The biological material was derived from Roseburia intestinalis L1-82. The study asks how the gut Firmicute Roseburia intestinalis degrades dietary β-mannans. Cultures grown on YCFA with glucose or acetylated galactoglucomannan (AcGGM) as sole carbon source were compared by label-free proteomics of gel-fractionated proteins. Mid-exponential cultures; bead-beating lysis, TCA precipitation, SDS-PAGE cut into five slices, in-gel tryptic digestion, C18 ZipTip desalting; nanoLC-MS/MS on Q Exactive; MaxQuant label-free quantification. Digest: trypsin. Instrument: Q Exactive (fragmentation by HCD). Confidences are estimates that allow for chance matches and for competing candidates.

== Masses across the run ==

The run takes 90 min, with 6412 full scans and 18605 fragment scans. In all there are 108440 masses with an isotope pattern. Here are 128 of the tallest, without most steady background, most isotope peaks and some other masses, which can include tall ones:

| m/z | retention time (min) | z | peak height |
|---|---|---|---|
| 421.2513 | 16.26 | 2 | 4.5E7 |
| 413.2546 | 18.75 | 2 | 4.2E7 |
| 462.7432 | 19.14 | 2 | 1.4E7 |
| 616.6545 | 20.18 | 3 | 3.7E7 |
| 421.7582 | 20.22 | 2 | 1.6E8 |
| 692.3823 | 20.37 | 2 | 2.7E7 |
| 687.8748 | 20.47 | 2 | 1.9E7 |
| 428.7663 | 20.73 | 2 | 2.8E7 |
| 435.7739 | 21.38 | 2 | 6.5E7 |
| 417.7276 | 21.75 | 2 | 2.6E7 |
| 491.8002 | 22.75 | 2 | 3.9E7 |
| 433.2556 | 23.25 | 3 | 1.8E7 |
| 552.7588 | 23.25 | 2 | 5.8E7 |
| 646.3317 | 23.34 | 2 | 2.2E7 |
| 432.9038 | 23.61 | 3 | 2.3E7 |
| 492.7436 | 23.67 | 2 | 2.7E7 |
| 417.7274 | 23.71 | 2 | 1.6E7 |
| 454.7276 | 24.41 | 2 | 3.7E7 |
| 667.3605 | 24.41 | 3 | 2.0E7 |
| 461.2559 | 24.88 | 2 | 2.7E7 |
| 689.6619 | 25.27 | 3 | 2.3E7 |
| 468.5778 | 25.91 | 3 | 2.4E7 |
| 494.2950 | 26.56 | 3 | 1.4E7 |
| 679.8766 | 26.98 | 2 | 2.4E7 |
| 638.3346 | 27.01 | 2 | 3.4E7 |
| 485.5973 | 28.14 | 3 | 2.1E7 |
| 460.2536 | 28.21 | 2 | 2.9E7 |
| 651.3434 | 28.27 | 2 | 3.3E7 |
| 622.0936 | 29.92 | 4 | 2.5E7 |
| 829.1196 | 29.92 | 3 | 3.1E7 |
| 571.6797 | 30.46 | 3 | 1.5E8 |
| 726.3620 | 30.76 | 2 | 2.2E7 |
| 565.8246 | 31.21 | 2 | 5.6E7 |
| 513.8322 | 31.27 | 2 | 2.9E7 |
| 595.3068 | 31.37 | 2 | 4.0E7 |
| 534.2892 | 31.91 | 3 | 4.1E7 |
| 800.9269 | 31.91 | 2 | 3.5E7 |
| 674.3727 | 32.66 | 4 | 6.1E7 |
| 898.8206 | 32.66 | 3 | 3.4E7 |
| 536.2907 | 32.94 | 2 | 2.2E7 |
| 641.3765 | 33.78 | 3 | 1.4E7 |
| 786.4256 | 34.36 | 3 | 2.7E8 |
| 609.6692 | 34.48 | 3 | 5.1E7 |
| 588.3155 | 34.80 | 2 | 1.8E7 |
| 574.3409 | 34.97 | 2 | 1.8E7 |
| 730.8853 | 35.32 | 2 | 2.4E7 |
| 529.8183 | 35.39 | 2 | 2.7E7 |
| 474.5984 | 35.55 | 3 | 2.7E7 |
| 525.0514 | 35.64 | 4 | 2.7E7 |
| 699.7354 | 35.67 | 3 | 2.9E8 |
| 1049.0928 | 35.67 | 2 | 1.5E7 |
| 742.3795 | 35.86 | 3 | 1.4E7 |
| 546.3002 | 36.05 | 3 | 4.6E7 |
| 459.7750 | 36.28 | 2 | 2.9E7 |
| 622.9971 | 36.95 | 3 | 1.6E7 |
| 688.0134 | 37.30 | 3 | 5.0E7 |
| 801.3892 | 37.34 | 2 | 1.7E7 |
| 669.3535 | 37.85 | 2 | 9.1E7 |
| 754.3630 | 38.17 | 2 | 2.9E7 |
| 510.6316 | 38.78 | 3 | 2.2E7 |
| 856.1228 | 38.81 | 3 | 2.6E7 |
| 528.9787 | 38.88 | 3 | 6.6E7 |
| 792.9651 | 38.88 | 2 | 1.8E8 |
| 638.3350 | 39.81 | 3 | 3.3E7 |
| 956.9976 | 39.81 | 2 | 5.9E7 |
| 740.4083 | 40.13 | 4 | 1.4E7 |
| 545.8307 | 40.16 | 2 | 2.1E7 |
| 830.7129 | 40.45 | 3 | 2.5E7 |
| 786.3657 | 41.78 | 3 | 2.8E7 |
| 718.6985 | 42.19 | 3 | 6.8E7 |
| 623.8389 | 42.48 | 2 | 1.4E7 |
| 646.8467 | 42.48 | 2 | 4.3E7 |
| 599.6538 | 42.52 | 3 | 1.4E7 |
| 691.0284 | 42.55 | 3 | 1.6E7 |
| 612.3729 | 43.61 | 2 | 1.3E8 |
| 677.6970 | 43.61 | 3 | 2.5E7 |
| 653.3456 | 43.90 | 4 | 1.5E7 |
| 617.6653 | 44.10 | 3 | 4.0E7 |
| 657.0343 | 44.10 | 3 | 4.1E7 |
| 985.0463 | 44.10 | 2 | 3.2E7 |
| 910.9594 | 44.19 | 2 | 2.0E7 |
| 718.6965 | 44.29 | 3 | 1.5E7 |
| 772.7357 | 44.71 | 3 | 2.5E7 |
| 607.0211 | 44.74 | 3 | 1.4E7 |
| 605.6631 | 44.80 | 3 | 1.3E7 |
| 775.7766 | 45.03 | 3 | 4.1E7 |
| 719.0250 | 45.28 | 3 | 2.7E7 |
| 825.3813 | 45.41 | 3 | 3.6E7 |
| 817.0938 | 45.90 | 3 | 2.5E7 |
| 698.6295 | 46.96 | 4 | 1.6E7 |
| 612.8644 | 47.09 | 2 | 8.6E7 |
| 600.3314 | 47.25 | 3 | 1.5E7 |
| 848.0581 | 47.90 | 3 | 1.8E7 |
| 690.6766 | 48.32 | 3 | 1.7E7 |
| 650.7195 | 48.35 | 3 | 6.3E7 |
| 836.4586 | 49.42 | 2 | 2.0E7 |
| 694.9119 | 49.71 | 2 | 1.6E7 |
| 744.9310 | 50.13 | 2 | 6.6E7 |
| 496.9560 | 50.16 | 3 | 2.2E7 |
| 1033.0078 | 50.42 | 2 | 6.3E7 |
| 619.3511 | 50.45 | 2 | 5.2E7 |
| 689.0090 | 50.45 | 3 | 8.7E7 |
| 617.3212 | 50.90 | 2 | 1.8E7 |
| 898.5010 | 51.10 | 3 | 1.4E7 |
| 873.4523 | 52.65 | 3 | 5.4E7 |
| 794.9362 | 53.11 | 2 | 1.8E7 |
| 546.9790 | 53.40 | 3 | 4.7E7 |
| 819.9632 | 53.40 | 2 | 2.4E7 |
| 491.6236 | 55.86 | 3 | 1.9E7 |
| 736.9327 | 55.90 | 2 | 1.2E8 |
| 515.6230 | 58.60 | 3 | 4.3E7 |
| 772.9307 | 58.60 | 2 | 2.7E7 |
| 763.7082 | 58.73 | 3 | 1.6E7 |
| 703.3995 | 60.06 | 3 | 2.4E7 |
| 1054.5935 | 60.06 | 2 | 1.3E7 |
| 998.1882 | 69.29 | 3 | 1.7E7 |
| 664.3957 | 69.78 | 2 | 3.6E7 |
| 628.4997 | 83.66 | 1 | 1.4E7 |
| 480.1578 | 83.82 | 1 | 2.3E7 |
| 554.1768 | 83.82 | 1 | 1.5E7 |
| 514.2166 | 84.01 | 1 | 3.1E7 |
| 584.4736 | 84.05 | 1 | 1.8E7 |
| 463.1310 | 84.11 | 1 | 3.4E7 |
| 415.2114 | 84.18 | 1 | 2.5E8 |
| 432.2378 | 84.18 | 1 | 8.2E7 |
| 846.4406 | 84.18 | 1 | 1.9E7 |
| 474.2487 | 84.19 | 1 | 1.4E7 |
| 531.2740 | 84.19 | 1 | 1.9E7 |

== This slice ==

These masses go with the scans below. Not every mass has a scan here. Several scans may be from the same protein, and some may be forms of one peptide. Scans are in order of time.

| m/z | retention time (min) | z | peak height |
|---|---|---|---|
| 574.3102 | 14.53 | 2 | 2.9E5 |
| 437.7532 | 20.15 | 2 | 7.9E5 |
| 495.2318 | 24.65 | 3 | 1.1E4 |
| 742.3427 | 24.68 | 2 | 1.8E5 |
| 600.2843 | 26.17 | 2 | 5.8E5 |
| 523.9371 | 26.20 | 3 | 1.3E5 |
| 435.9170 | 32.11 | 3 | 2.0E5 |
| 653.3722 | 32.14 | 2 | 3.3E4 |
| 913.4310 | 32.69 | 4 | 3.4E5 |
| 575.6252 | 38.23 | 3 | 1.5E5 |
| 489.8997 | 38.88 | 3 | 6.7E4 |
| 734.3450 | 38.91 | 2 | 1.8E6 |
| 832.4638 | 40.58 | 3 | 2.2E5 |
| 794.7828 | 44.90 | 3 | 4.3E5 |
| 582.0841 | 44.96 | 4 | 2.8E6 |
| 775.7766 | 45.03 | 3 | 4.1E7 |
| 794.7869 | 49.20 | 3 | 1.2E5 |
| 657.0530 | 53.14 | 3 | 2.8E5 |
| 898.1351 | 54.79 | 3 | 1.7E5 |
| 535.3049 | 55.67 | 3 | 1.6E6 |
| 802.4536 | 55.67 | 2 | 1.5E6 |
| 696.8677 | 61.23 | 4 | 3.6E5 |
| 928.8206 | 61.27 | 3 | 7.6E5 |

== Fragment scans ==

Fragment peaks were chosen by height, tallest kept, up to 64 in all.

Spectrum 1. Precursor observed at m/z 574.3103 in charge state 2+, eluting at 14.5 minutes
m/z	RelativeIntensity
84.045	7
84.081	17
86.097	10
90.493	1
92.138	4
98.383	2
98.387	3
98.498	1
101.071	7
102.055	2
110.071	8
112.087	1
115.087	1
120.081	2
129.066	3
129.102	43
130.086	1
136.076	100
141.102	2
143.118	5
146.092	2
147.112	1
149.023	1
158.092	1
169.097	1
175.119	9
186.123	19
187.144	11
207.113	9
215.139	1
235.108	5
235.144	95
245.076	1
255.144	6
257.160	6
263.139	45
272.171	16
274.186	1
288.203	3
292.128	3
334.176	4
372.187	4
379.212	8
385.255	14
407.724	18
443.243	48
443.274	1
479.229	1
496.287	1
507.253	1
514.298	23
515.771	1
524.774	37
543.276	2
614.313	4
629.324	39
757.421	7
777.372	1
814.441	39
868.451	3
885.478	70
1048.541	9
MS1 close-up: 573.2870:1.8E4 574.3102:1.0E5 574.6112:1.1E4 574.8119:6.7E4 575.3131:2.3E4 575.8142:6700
Interpreted peaks:
m/z 175.119: y1 +R
m/z 272.171: y2 +P
m/z 385.255: y3 +L
m/z 514.298: y4 +E
m/z 629.324: y5 +D
m/z 757.421: y6 +K
m/z 379.212: y6^2+
m/z 814.441: y7 +G
m/z 407.724: y7^2+
m/z 885.478: y8 +A
m/z 443.243: y8^2+
m/z 1048.541: y9 +Y
m/z 524.774: y9^2+
m/z 263.139: b2 +VY
m/z 334.176: b3 +A
m/z 158.092: y1-NH3
m/z 255.144: y2-NH3
m/z 496.287: y4-H2O
m/z 868.451: y8-NH3
m/z 515.771: y9-H2O^2+
m/z 235.144: a2
m/z 101.071: internal AG-CO
m/z 129.066: internal AG
m/z 186.123: internal GK
m/z 207.113: internal YA-CO
m/z 235.108: internal YA
m/z 245.076: internal DE
m/z 257.160: internal AGK
m/z 292.128: internal YAG
m/z 372.187: internal AGKD
m/z 84.045: immonium E-H2O
m/z 84.081: immonium K-NH3
m/z 86.097: immonium L/I
m/z 102.055: immonium E
m/z 112.087: immonium R-NH3
m/z 136.076: immonium Y
Best hit: VYAGKDELPR
Match confidence: very strong, 99%
Also possible: none

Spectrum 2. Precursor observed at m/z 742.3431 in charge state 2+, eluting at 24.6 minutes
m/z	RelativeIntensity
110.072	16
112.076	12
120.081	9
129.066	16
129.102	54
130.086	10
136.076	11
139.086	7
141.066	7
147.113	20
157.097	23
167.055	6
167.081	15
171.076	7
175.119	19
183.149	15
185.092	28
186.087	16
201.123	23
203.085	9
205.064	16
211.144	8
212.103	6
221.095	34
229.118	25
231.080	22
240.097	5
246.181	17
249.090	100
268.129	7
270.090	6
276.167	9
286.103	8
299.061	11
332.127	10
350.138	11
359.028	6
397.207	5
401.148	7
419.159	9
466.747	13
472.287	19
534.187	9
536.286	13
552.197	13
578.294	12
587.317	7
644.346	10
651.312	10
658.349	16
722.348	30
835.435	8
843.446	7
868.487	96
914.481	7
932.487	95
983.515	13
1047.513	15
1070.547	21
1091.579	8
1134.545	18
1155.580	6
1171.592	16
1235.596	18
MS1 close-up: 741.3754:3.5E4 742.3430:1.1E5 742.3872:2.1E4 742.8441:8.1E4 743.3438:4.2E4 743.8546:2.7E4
Interpreted peaks:
m/z 175.119: y1 +R
m/z 276.167: y2 +T
m/z 536.286: y4 +M[Oxidation]L
m/z 651.312: y5 +D
m/z 722.348: y6 +A
m/z 835.435: y7 +I
m/z 932.487: y8 +P
m/z 466.747: y8^2+
m/z 1047.513: y9 +D
m/z 1134.545: y10 +S
m/z 1235.596: y11 +T
m/z 249.090: b2 +M[Oxidation]T
m/z 350.138: b3 +T
m/z 552.197: b5 +SD
m/z 472.287: y4-CH4SO
m/z 587.317: y5-CH4SO
m/z 658.349: y6-CH4SO
m/z 868.487: y8-CH4SO
m/z 914.481: y8-H2O
m/z 983.515: y9-CH4SO
m/z 1070.547: y10-CH4SO
m/z 1171.592: y11-CH4SO
m/z 185.092: b2-CH4SO
m/z 231.080: b2-H2O
m/z 332.127: b3-H2O
m/z 419.159: b4-H2O
m/z 534.187: b5-H2O
m/z 221.095: a2
m/z 183.149: internal PI-CO
m/z 211.144: internal PI
m/z 397.207: internal DPIA
Best hit: M[Oxidation]TTSDPIADM[Oxidation]LTR
Match confidence: very strong, 99%
Also possible: none

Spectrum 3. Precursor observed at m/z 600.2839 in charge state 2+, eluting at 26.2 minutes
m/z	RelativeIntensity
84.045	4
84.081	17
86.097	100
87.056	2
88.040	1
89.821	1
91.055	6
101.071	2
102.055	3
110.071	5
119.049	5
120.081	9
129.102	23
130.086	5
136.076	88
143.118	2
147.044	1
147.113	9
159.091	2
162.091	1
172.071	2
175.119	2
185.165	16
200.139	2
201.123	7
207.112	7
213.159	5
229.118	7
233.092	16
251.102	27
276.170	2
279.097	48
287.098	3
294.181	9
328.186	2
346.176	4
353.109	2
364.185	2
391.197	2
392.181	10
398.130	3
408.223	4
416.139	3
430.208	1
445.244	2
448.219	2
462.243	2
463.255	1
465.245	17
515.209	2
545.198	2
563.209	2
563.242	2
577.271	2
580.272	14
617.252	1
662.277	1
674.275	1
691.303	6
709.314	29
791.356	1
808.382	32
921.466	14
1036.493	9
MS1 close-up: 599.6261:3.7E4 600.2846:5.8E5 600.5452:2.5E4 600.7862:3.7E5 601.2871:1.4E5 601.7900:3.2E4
Interpreted peaks:
m/z 147.113: y1 +K
m/z 294.181: y2 +F
m/z 408.223: y3 +N
m/z 465.245: y4 +G
m/z 580.272: y5 +D
m/z 709.314: y6 +E
m/z 808.382: y7 +V
m/z 921.466: y8 +I
m/z 1036.493: y9 +D
m/z 279.097: b2 +YD
m/z 392.181: b3 +I
m/z 129.102: y1-H2O
m/z 130.086: y1-NH3
m/z 276.170: y2-H2O
m/z 391.197: y3-NH3
m/z 448.219: y4-NH3
m/z 563.242: y5-NH3
m/z 691.303: y6-H2O
m/z 791.356: y7-NH3
m/z 251.102: a2
m/z 364.185: a3
m/z 172.071: internal GN
m/z 185.165: internal IV-CO
m/z 201.123: internal DI-CO
m/z 213.159: internal IV
m/z 229.118: internal DI
m/z 287.098: internal DGN
m/z 328.186: internal DIV
m/z 416.139: internal EDGN
m/z 84.045: immonium E-H2O
m/z 84.081: immonium K-NH3
m/z 86.097: immonium L/I
m/z 87.056: immonium N
m/z 88.040: immonium D
m/z 102.055: immonium E
m/z 120.081: immonium F
m/z 136.076: immonium Y
Best hit: YDIVEDGNFK
Match confidence: very strong, 99%
Also possible: none

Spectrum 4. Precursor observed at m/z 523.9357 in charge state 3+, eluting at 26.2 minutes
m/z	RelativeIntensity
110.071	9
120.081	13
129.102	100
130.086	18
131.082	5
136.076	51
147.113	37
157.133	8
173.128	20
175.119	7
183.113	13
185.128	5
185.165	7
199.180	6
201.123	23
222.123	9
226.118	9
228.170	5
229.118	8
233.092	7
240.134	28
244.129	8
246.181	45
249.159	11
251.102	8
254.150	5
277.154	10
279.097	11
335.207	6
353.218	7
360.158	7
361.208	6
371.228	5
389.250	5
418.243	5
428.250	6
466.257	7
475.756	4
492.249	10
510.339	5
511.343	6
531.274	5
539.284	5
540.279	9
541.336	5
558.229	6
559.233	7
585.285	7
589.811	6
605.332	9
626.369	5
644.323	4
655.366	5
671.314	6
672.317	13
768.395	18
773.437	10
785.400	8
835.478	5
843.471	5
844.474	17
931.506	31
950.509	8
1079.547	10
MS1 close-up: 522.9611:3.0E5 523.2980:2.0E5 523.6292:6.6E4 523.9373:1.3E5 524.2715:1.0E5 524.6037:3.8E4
Against scan 3, the neutral mass is about 370.23 Da heavier. Shared peaks include scan 3's b2. Moved by the same mass: scan 3's y4 to 835.478 (y7 here), y5 to 950.509 (y8 here), y6 to 1079.547 (y9 here).
Interpreted peaks:
m/z 175.119: y1 +R
m/z 389.250: y3 +TI
m/z 835.478: y7
m/z 418.243: y7^2+
m/z 950.509: y8 +D
m/z 475.756: y8^2+
m/z 1079.547: y9 +E
m/z 540.279: y9^2+
m/z 589.811: y10^2+ +V
m/z 279.097: b2 +YD
m/z 531.274: y9-H2O^2+
m/z 251.102: a2
m/z 785.400: prec^2+
m/z 120.081: immonium F
m/z 136.076: immonium Y
Best hit: YDIVEDGNFKTIR
Match confidence: very strong, 99%
Also possible: none

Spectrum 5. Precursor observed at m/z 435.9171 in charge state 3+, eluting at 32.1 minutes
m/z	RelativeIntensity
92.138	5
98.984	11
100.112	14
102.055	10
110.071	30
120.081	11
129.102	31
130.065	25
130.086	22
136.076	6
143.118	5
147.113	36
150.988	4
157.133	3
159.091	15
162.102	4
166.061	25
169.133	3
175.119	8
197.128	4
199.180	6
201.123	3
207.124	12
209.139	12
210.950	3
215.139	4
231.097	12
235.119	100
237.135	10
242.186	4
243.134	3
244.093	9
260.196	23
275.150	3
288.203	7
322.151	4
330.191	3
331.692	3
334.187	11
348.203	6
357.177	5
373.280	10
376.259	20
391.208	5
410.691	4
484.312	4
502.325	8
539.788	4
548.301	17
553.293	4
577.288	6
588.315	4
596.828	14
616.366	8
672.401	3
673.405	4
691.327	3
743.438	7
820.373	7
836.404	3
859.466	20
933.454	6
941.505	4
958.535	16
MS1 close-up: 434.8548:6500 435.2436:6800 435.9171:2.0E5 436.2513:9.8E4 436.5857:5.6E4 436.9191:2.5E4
Interpreted peaks:
m/z 147.113: y1 +K
m/z 260.196: y2 +L
m/z 373.280: y3 +I
m/z 502.325: y4 +E
m/z 616.366: y5 +N
m/z 859.466: y7 +GW
m/z 958.535: y8 +V
m/z 548.301: y9^2+ +H
m/z 596.828: y10^2+ +P
m/z 348.203: b3 +IPH
m/z 933.454: b8
m/z 129.102: y1-H2O
m/z 130.086: y1-NH3
m/z 242.186: y2-H2O
m/z 484.312: y4-H2O
m/z 941.505: y8-NH3
m/z 539.788: y9-NH3^2+
m/z 588.315: y10-NH3^2+
m/z 330.191: b3-H2O
m/z 334.187: internal PHV
m/z 357.177: internal NEI
m/z 391.208: internal PHVG
m/z 577.288: internal PHVGW
m/z 691.327: internal PHVGWN
m/z 102.055: immonium E
m/z 110.071: immonium H
m/z 159.091: immonium W
Best hit: IPHVGWNEILK
Match confidence: very strong, 99%
Also possible: none

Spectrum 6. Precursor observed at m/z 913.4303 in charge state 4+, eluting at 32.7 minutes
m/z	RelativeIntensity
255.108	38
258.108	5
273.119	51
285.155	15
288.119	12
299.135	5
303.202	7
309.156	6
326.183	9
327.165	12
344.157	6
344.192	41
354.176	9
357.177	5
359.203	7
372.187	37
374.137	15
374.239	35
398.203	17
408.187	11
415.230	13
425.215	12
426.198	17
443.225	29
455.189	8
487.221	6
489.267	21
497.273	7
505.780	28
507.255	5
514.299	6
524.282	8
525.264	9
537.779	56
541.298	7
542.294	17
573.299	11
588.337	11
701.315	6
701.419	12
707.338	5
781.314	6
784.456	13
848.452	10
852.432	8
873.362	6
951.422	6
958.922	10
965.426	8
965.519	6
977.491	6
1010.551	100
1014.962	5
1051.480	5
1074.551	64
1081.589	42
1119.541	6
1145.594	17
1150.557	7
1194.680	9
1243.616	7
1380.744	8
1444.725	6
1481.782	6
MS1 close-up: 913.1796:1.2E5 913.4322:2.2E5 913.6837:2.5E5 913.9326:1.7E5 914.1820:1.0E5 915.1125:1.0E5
Interpreted peaks: no assignments
Best hit: unassigned

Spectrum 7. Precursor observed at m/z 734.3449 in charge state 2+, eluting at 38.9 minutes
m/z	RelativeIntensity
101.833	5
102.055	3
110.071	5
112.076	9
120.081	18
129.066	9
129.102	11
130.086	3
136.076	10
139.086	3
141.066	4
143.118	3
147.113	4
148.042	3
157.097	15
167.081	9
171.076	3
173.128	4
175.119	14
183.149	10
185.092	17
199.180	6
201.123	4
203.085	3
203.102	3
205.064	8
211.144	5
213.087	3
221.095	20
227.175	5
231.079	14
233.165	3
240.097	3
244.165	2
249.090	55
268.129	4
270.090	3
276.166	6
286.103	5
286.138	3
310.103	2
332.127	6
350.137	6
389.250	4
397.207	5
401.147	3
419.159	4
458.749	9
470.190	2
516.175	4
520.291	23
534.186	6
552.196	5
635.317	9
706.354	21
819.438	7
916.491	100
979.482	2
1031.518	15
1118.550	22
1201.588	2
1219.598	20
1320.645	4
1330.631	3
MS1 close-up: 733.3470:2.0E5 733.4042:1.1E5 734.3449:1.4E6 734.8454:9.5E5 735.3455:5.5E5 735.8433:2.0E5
Against scan 2, this peptide measures about 16.00 Da lighter. Shared peaks include scan 2's b2, b3, b5, y1 and y2. Shifted by that mass: that scan's y4 to 520.291, y5 to 635.317, y6 to 706.354, y7 to 819.438, y8 to 916.491.
Interpreted peaks:
m/z 175.119: y1 +R
m/z 276.166: y2 +T
m/z 389.250: y3 +L
m/z 520.291: y4 +M
m/z 635.317: y5 +D
m/z 706.354: y6 +A
m/z 819.438: y7 +I
m/z 916.491: y8 +P
m/z 458.749: y8^2+
m/z 1031.518: y9 +D
m/z 1118.550: y10 +S
m/z 1219.598: y11 +T
m/z 1320.645: y12 +T
m/z 249.090: b2 +M[Oxidation]T
m/z 350.137: b3 +T
m/z 552.196: b5 +SD
m/z 1201.588: y11-H2O
m/z 185.092: b2-CH4SO
m/z 231.079: b2-H2O
m/z 286.138: b3-CH4SO
m/z 332.127: b3-H2O
m/z 419.159: b4-H2O
m/z 534.186: b5-H2O
m/z 221.095: a2
m/z 183.149: internal PI-CO
m/z 203.102: internal TT
m/z 211.144: internal PI
m/z 213.087: internal DP
m/z 397.207: internal DPIA
Best hit: M[Oxidation]TTSDPIADMLTR
Match confidence: very strong, 99%
Also possible: none

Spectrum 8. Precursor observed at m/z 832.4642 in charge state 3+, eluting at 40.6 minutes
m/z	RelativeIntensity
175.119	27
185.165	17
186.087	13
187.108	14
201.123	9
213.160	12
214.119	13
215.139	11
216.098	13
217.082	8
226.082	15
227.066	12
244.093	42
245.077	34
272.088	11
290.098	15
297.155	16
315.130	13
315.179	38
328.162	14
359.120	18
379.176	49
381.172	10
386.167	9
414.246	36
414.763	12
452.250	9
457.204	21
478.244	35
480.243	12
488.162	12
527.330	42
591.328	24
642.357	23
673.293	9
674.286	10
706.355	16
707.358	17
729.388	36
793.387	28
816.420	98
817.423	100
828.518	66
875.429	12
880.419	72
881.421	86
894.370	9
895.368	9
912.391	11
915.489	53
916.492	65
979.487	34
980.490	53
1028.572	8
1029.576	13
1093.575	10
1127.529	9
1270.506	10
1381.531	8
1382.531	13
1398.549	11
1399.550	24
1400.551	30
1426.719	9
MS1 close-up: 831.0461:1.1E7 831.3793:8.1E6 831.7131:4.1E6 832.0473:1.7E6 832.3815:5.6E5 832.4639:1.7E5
Interpreted peaks:
m/z 828.518: y8
m/z 414.763: y8^2+
m/z 216.098: b3 +GAS
m/z 1426.719: b14
m/z 297.155: b4-H2O
Best hit: GASVIVVERDEEAAQIPGTITVLK
Match confidence: weak, 60%
Also possible: none

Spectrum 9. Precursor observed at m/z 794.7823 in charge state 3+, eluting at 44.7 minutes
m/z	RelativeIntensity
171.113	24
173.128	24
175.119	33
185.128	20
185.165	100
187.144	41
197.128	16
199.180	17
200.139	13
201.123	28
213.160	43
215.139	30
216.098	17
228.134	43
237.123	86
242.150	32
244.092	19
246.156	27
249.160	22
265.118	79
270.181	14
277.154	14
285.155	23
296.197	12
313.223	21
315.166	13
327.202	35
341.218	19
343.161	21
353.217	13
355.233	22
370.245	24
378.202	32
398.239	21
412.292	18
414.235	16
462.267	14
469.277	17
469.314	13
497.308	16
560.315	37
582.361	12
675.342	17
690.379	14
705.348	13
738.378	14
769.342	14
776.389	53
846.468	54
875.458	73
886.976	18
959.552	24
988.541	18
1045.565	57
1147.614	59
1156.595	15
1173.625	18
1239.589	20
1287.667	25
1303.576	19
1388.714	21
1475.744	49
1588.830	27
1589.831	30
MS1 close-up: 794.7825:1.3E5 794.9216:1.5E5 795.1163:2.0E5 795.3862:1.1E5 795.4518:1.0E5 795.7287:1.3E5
Interpreted peaks:
m/z 175.119: y1 +R
m/z 246.156: y2 +A
m/z 560.315: y4 +K[Carbamidomethyl]E
m/z 675.342: y5 +D
m/z 776.389: y6 +T
m/z 875.458: y7 +V
m/z 988.541: y8 +I
m/z 1045.565: y9 +G
m/z 1173.625: y10 +Q
m/z 1287.667: y11 +N
m/z 1388.714: y12 +T
m/z 1475.744: y13 +S
m/z 738.378: y13^2+
m/z 1588.830: y14 +L
m/z 886.976: y16^2+ +AI
m/z 213.160: b2 +VL
m/z 270.181: b3 +G
m/z 327.202: b4 +G
m/z 497.308: b6 +LG
m/z 1156.595: y10-NH3
m/z 185.165: a2
m/z 469.314: a6
m/z 228.134: internal LGG
m/z 242.150: internal GIA
m/z 285.155: internal GGLG
m/z 341.218: internal LGGL
m/z 355.233: internal LGIA
m/z 398.239: internal QGIV
m/z 1589.831: y14 isotope
Best hit: VLGGLGIAILSTNQGIVTDK[Carbamidomethyl]EAR
Match confidence: moderate, 65%
Also possible: VLGGLGIAILSTNQGIVTDKE[Carbamidomethyl]AR (very weak, 10%)
The fragments leave the site open.

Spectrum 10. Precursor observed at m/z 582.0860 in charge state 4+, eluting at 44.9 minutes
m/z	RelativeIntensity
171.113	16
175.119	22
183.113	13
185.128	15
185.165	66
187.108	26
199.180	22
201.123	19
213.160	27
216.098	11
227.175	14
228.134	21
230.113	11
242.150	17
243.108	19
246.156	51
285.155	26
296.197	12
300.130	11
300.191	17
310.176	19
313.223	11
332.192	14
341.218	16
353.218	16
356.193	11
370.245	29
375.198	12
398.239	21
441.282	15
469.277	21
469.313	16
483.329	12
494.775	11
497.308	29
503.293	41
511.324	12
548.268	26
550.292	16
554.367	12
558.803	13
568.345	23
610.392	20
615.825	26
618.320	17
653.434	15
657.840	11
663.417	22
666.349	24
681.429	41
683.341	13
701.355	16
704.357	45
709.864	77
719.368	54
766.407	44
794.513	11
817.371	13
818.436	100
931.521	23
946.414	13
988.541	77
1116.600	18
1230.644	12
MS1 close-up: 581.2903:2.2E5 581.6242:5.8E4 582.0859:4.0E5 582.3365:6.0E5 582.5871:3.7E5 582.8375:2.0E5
Interpreted peaks:
m/z 175.119: y1 +R
m/z 246.156: y2 +A
m/z 375.198: y3 +E
m/z 503.293: y4 +K
m/z 618.320: y5 +D
m/z 719.368: y6 +T
m/z 818.436: y7 +V
m/z 931.521: y8 +I
m/z 988.541: y9 +G
m/z 494.775: y9^2+
m/z 1116.600: y10 +Q
m/z 558.803: y10^2+
m/z 1230.644: y11 +N
m/z 615.825: y11^2+
m/z 666.349: y12^2+ +T
m/z 709.864: y13^2+ +S
m/z 766.407: y14^2+ +L
m/z 213.160: b2 +VL
m/z 497.308: b6
m/z 610.392: b7 +I
m/z 681.429: b8 +A
m/z 794.513: b9 +I
m/z 701.355: y6-H2O
m/z 550.292: y10-NH3^2+
m/z 657.840: y12-NH3^2+
m/z 663.417: b8-H2O
m/z 185.165: a2
m/z 469.313: a6
m/z 653.434: a8
m/z 171.113: internal LG
m/z 183.113: internal LS-H2O
m/z 185.128: internal IA
m/z 199.180: internal IL-CO
m/z 201.123: internal LS
m/z 216.098: internal TN
m/z 227.175: internal IL
m/z 228.134: internal LGG
m/z 242.150: internal GIA
m/z 243.108: internal NQ
m/z 285.155: internal GGLG
m/z 300.130: internal NQG
m/z 341.218: internal LGGL
m/z 398.239: internal QGIV
Best hit: VLGGLGIAILSTNQGIVTDKEAR
Match confidence: very strong, 99%
Also possible: none

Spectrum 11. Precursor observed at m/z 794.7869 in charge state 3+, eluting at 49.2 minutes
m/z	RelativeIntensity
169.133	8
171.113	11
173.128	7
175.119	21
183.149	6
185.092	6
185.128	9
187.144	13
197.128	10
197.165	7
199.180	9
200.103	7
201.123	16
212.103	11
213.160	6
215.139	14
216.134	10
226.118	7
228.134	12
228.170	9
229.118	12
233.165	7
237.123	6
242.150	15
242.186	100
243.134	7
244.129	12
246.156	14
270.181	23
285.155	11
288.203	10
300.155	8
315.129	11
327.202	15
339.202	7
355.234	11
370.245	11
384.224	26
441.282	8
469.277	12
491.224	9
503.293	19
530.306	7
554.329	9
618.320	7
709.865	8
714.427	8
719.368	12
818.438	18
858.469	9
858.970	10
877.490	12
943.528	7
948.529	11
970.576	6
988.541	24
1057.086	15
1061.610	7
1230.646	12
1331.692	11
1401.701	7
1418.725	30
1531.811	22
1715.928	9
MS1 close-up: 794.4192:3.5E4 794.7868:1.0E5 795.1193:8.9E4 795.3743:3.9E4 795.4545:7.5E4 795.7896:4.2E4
Relative to scan 10, the neutral mass is about 57.02 Da heavier. Recurring here: scan 10's y2, y4, y5, y6, y7, y9, y11 and y13^2+. Moved by the same mass: scan 10's b2 to 270.181, b6 to 554.329.
Interpreted peaks:
m/z 175.119: y1 +R
m/z 246.156: y2 +A
m/z 503.293: y4 +KE
m/z 618.320: y5 +D
m/z 719.368: y6 +T
m/z 818.438: y7 +V
m/z 988.541: y9 +GI
m/z 1230.646: y11 +NQ
m/z 1331.692: y12 +T
m/z 1418.725: y13 +S
m/z 709.865: y13^2+
m/z 1531.811: y14 +L
m/z 1715.928: y16 +AI
m/z 858.469: y16^2+
m/z 943.528: y18^2+ +GI
m/z 1057.086: y21^2+ +GGL
m/z 270.181: b2 +[Carbamidomethyl]-VL
m/z 327.202: b3 +G
m/z 384.224: b4 +G
m/z 554.329: b6 +LG
m/z 1401.701: y13-NH3
m/z 242.186: a2
m/z 171.113: internal LG
m/z 173.128: internal LS-CO
m/z 185.128: internal IA
m/z 201.123: internal LS
m/z 213.160: internal IV
m/z 216.134: internal DK-CO
m/z 228.134: internal LGG
m/z 242.150: internal GIA
m/z 244.129: internal DK
m/z 285.155: internal GGLG
m/z 355.234: internal LGIA
m/z 858.970: y16^2+ isotope
Best hit: [Carbamidomethyl]-VLGGLGIAILSTNQGIVTDKEAR
Match confidence: moderate, 70%
Also possible: none

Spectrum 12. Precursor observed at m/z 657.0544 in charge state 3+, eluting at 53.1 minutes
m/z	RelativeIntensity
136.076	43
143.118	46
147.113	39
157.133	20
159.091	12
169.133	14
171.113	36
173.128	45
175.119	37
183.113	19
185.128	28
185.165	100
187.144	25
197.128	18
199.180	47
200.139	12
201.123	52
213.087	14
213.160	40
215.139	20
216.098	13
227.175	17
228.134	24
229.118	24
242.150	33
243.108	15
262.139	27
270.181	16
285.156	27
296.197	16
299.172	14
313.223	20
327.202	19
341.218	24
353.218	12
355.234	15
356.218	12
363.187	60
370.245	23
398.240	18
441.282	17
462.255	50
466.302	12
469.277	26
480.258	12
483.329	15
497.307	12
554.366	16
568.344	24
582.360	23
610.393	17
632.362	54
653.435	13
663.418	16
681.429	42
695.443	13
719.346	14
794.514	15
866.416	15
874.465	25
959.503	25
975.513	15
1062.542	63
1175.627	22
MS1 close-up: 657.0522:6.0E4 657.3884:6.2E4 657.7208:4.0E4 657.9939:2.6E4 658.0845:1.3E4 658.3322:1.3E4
Relative to scan 10, the neutral mass is about 356.17 Da lighter. Shared peaks include that scan's b2, b6, b7, b8 and b9. Moved by the same mass: that scan's y5 to 262.139 (y2 here), y6 to 363.187 (y3 here), y7 to 462.255 (y4 here), y9 to 632.362 (y6 here), y11 to 874.465 (y8 here).
Interpreted peaks:
m/z 147.113: y1 +K
m/z 262.139: y2 +D
m/z 363.187: y3 +T
m/z 462.255: y4 +V
m/z 632.362: y6 +GI
m/z 874.465: y8 +NQ
m/z 975.513: y9 +T
m/z 1062.542: y10 +S
m/z 1175.627: y11 +L
m/z 213.160: b2 +VL
m/z 270.181: b3 +G
m/z 327.202: b4 +G
m/z 497.307: b6 +LG
m/z 610.393: b7 +I
m/z 681.429: b8 +A
m/z 794.514: b9 +I
m/z 663.418: b8-H2O
m/z 185.165: a2
m/z 653.435: a8
m/z 228.134: internal LGG
m/z 242.150: internal GIA
m/z 285.156: internal GGLG
m/z 299.172: internal QGI
m/z 341.218: internal LGGL
m/z 355.234: internal LGIA
m/z 398.240: internal QGIV
Best hit: VLGGLGIAILSTNQGIVTDK
Match confidence: very strong, 99%
Also possible: none

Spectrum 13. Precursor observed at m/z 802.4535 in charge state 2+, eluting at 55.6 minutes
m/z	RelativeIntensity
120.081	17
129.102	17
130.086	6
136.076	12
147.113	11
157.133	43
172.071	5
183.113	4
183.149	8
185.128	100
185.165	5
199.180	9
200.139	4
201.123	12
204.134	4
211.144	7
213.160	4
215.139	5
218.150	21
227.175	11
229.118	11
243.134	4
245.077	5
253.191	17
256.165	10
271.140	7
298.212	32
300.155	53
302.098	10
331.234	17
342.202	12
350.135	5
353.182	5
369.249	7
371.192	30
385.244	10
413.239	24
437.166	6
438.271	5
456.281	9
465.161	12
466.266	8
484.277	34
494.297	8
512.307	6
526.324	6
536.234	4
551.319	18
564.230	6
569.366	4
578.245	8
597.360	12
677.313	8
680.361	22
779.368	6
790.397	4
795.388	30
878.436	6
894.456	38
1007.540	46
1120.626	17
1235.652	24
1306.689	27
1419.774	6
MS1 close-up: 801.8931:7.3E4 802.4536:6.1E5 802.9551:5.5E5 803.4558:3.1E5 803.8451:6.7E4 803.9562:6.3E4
Interpreted peaks:
m/z 147.113: y1 +K
m/z 218.150: y2 +A
m/z 331.234: y3 +I
m/z 494.297: y4 +Y
m/z 551.319: y5 +G
m/z 680.361: y6 +E
m/z 795.388: y7 +D
m/z 894.456: y8 +V
m/z 1007.540: y9 +L
m/z 1120.626: y10 +I
m/z 1235.652: y11 +D
m/z 1306.689: y12 +A
m/z 1419.774: y13 +I
m/z 185.128: b2 +IA
m/z 298.212: b3 +I
m/z 369.249: b4 +A
m/z 484.277: b5 +D
m/z 597.360: b6 +I
m/z 129.102: y1-H2O
m/z 130.086: y1-NH3
m/z 200.139: y2-H2O
m/z 201.123: y2-NH3
m/z 466.266: b5-H2O
m/z 157.133: a2
m/z 456.281: a5
m/z 569.366: a6
m/z 185.165: internal LV-CO
m/z 199.180: internal IL-CO
m/z 213.160: internal LV
m/z 227.175: internal IL
m/z 229.118: internal DI
m/z 245.077: internal DE
m/z 256.165: internal AIA
m/z 300.155: internal IAD
m/z 302.098: internal DEG
m/z 342.202: internal DIL
m/z 350.135: internal EGY
m/z 371.192: internal AIAD
m/z 413.239: internal IADI
m/z 465.161: internal DEGY
m/z 136.076: immonium Y
Best hit: IAIADILVDEGYIAK
Match confidence: very strong, 99%
Also possible: none

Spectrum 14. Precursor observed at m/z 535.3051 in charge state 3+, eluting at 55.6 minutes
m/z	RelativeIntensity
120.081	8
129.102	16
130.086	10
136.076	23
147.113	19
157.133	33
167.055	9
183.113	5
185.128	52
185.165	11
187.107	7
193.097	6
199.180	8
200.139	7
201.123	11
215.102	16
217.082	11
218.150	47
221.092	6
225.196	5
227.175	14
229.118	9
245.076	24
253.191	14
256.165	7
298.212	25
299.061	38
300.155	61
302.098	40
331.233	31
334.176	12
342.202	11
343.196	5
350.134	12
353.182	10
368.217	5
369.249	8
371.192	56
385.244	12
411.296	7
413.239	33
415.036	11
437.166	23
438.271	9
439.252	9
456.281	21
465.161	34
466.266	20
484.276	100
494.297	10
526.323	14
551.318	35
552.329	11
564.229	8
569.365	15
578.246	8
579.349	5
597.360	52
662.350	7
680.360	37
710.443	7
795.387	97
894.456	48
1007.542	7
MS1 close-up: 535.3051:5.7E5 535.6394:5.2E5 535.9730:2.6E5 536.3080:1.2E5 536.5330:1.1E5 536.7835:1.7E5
The same neutral mass as scan 13, in a different charge state and at about the same time. The peaks in common include scan 13's y2, y3, y4, y5, y6, y7, y8 and y9.
Interpreted peaks:
m/z 147.113: y1 +K
m/z 218.150: y2 +A
m/z 331.233: y3 +I
m/z 494.297: y4 +Y
m/z 551.318: y5 +G
m/z 680.360: y6 +E
m/z 795.387: y7 +D
m/z 894.456: y8 +V
m/z 1007.542: y9 +L
m/z 185.128: b2 +IA
m/z 298.212: b3 +I
m/z 369.249: b4 +A
m/z 484.276: b5 +D
m/z 597.360: b6 +I
m/z 710.443: b7 +L
m/z 129.102: y1-H2O
m/z 130.086: y1-NH3
m/z 200.139: y2-H2O
m/z 201.123: y2-NH3
m/z 662.350: y6-H2O
m/z 466.266: b5-H2O
m/z 579.349: b6-H2O
m/z 157.133: a2
m/z 456.281: a5
m/z 569.365: a6
m/z 187.107: internal VD-CO
m/z 193.097: internal GY-CO
m/z 199.180: internal IL-CO
m/z 215.102: internal VD
m/z 217.082: internal DE-CO
m/z 221.092: internal GY
m/z 227.175: internal IL
m/z 229.118: internal DI
m/z 245.076: internal DE
m/z 256.165: internal AIA
m/z 300.155: internal IAD
m/z 302.098: internal DEG
m/z 334.176: internal GYI
m/z 342.202: internal DIL
m/z 350.134: internal EGY
m/z 371.192: internal AIAD
m/z 413.239: internal IADI
m/z 465.161: internal DEGY
m/z 136.076: immonium Y
Best hit: IAIADILVDEGYIAK
Match confidence: very strong, 99%
Also possible: none

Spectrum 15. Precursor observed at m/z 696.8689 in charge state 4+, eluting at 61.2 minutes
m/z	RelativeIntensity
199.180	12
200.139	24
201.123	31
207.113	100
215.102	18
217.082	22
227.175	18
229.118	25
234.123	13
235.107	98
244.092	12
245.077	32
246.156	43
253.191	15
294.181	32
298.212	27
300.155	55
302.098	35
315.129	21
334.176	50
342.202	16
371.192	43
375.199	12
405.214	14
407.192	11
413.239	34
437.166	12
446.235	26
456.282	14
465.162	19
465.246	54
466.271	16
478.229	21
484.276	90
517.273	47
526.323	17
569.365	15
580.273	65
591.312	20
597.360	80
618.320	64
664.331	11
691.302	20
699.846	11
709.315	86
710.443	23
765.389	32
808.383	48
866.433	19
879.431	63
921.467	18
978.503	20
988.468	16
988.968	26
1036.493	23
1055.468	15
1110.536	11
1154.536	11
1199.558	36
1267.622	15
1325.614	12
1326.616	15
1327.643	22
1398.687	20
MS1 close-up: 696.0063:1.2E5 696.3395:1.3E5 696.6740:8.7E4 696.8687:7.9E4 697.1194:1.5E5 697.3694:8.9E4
Compared with scan 14, the neutral mass is about 1180.55 Da heavier. Shared peaks include scan 14's b3, b5, b6 and b7. Shifted by that mass: scan 14's y1 to 1327.643 (y11 here), y2 to 1398.687 (y12 here).
Interpreted peaks:
m/z 294.181: y2 +FK
m/z 465.246: y4 +GN
m/z 580.273: y5 +D
m/z 709.315: y6 +E
m/z 808.383: y7 +V
m/z 921.467: y8 +I
m/z 1036.493: y9 +D
m/z 1199.558: y10 +Y
m/z 1327.643: y11 +K
m/z 664.331: y11^2+
m/z 1398.687: y12 +A
m/z 699.846: y12^2+
m/z 866.433: y15^2+ +GYI
m/z 988.468: y17^2+ +DE
m/z 298.212: b3 +IAI
m/z 484.276: b5 +AD
m/z 597.360: b6 +I
m/z 710.443: b7 +L
m/z 691.302: y6-H2O
m/z 456.282: a5
m/z 569.365: a6
m/z 300.155: internal IAD
m/z 302.098: internal DEG
m/z 342.202: internal DIL
m/z 371.192: internal AIAD
m/z 407.192: internal KYD
m/z 413.239: internal IADI
m/z 465.162: internal DEGY
m/z 478.229: internal AKYD
m/z 988.968: y17^2+ isotope
Best hit: IAIADILVDEGYIAKYDIVEDGNFK
Match confidence: very strong, 99%
Also possible: none
Another precursor seems to contribute: SFVAGADISEMVNFTAAEAR/3 at m/z 696.00, with b2 235.107, y2 246.156, b3 334.176, y3 375.199, b4 405.214, y4 446.235, y5 517.273, y6 618.320, y7 765.389, y8 879.431, y9 978.503, y12 1325.614

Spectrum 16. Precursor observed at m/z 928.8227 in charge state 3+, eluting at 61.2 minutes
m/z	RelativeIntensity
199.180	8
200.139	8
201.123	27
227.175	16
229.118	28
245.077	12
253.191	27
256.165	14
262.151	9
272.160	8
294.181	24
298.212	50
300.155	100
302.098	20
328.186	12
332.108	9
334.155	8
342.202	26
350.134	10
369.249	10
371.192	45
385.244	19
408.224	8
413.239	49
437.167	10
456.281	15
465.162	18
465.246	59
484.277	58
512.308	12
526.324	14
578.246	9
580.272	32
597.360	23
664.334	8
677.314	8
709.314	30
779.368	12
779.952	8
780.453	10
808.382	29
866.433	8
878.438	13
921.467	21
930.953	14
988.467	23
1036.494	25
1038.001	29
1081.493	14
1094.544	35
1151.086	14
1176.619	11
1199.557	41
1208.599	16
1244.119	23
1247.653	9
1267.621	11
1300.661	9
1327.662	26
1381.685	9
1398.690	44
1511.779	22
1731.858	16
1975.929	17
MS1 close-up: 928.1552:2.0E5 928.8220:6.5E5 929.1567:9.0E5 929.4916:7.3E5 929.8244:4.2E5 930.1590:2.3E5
The same neutral mass as scan 15, in a different charge state and at about the same time. Recurring here: that scan's y8, y9, y10, y11, y11^2+, y12, y15^2+ and y17^2+.
Interpreted peaks:
m/z 294.181: y2 +FK
m/z 408.224: y3 +N
m/z 465.246: y4 +G
m/z 580.272: y5 +D
m/z 709.314: y6 +E
m/z 808.382: y7 +V
m/z 921.467: y8 +I
m/z 1036.494: y9 +D
m/z 1199.557: y10 +Y
m/z 1327.662: y11 +K
m/z 664.334: y11^2+
m/z 1398.690: y12 +A
m/z 1511.779: y13 +I
m/z 1731.858: y15 +GY
m/z 866.433: y15^2+
m/z 930.953: y16^2+ +E
m/z 1975.929: y17 +D
m/z 988.467: y17^2+
m/z 1038.001: y18^2+ +V
m/z 1094.544: y19^2+ +L
m/z 1151.086: y20^2+ +I
m/z 1208.599: y21^2+ +D
m/z 1244.119: y22^2+ +A
m/z 1300.661: y23^2+ +I
m/z 298.212: b3 +IAI
m/z 369.249: b4 +A
m/z 484.277: b5 +D
m/z 597.360: b6 +I
m/z 456.281: a5
m/z 199.180: internal IL-CO
m/z 200.139: internal AK
m/z 201.123: internal DI-CO
m/z 227.175: internal IL
m/z 229.118: internal DI
m/z 245.077: internal DE
m/z 256.165: internal AIA
m/z 300.155: internal IAD
m/z 302.098: internal DEG
m/z 328.186: internal LVD
m/z 342.202: internal DIL
m/z 350.134: internal EGY
m/z 371.192: internal AIAD
m/z 413.239: internal IADI
m/z 465.162: internal DEGY
Best hit: IAIADILVDEGYIAKYDIVEDGNFK
Match confidence: very strong, 99%
Also possible: none

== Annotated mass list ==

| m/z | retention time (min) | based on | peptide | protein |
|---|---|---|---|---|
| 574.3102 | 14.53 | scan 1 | VYAGKDELPR | rpsH |
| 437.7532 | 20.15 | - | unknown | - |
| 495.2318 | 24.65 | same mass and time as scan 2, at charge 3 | M[Oxidation]TTSDPIADM[Oxidation]LTR | rpsH |
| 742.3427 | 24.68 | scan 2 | M[Oxidation]TTSDPIADM[Oxidation]LTR | rpsH |
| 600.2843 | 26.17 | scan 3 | YDIVEDGNFK | rpsH |
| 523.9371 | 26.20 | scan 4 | YDIVEDGNFKTIR | rpsH |
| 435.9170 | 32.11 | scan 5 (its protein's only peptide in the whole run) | IPHVGWNEILK | hisH (rests on one peptide) |
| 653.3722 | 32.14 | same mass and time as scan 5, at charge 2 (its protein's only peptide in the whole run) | IPHVGWNEILK | hisH (rests on one peptide) |
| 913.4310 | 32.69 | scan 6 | unknown | - |
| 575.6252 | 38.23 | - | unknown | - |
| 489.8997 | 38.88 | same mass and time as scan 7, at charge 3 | M[Oxidation]TTSDPIADMLTR | rpsH |
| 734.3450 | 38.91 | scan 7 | M[Oxidation]TTSDPIADMLTR | rpsH |
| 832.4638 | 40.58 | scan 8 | GASVIVVERDEEAAQIPGTITVLK (uncertain) | murE, if the peptide is right |
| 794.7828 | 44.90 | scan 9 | VLGGLGIAILSTNQGIVTDK[Carbamidomethyl]EAR (uncertain) | rpsH, if the peptide is right |
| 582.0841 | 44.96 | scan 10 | VLGGLGIAILSTNQGIVTDKEAR | rpsH |
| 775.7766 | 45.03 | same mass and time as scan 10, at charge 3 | VLGGLGIAILSTNQGIVTDKEAR | rpsH |
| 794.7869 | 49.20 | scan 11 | [Carbamidomethyl]-VLGGLGIAILSTNQGIVTDKEAR (uncertain) | rpsH, if the peptide is right |
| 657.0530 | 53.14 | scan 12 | VLGGLGIAILSTNQGIVTDK | rpsH |
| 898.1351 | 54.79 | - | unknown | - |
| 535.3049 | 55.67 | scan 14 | IAIADILVDEGYIAK | rpsH |
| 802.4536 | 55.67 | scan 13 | IAIADILVDEGYIAK | rpsH |
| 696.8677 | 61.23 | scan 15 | IAIADILVDEGYIAKYDIVEDGNFK | rpsH |
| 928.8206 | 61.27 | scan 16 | IAIADILVDEGYIAKYDIVEDGNFK | rpsH |

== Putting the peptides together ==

- Scans 1, 2, 3, 4, 7, 10, 12, 13, 14, 15 and 16: 8 peptides of Small ribosomal subunit protein uS8 (rpsH, C7GCZ1). These scans cover residues 1-13, 34-61 and 88-120 of its 133 residues. Scans 9 and 11 may belong here too.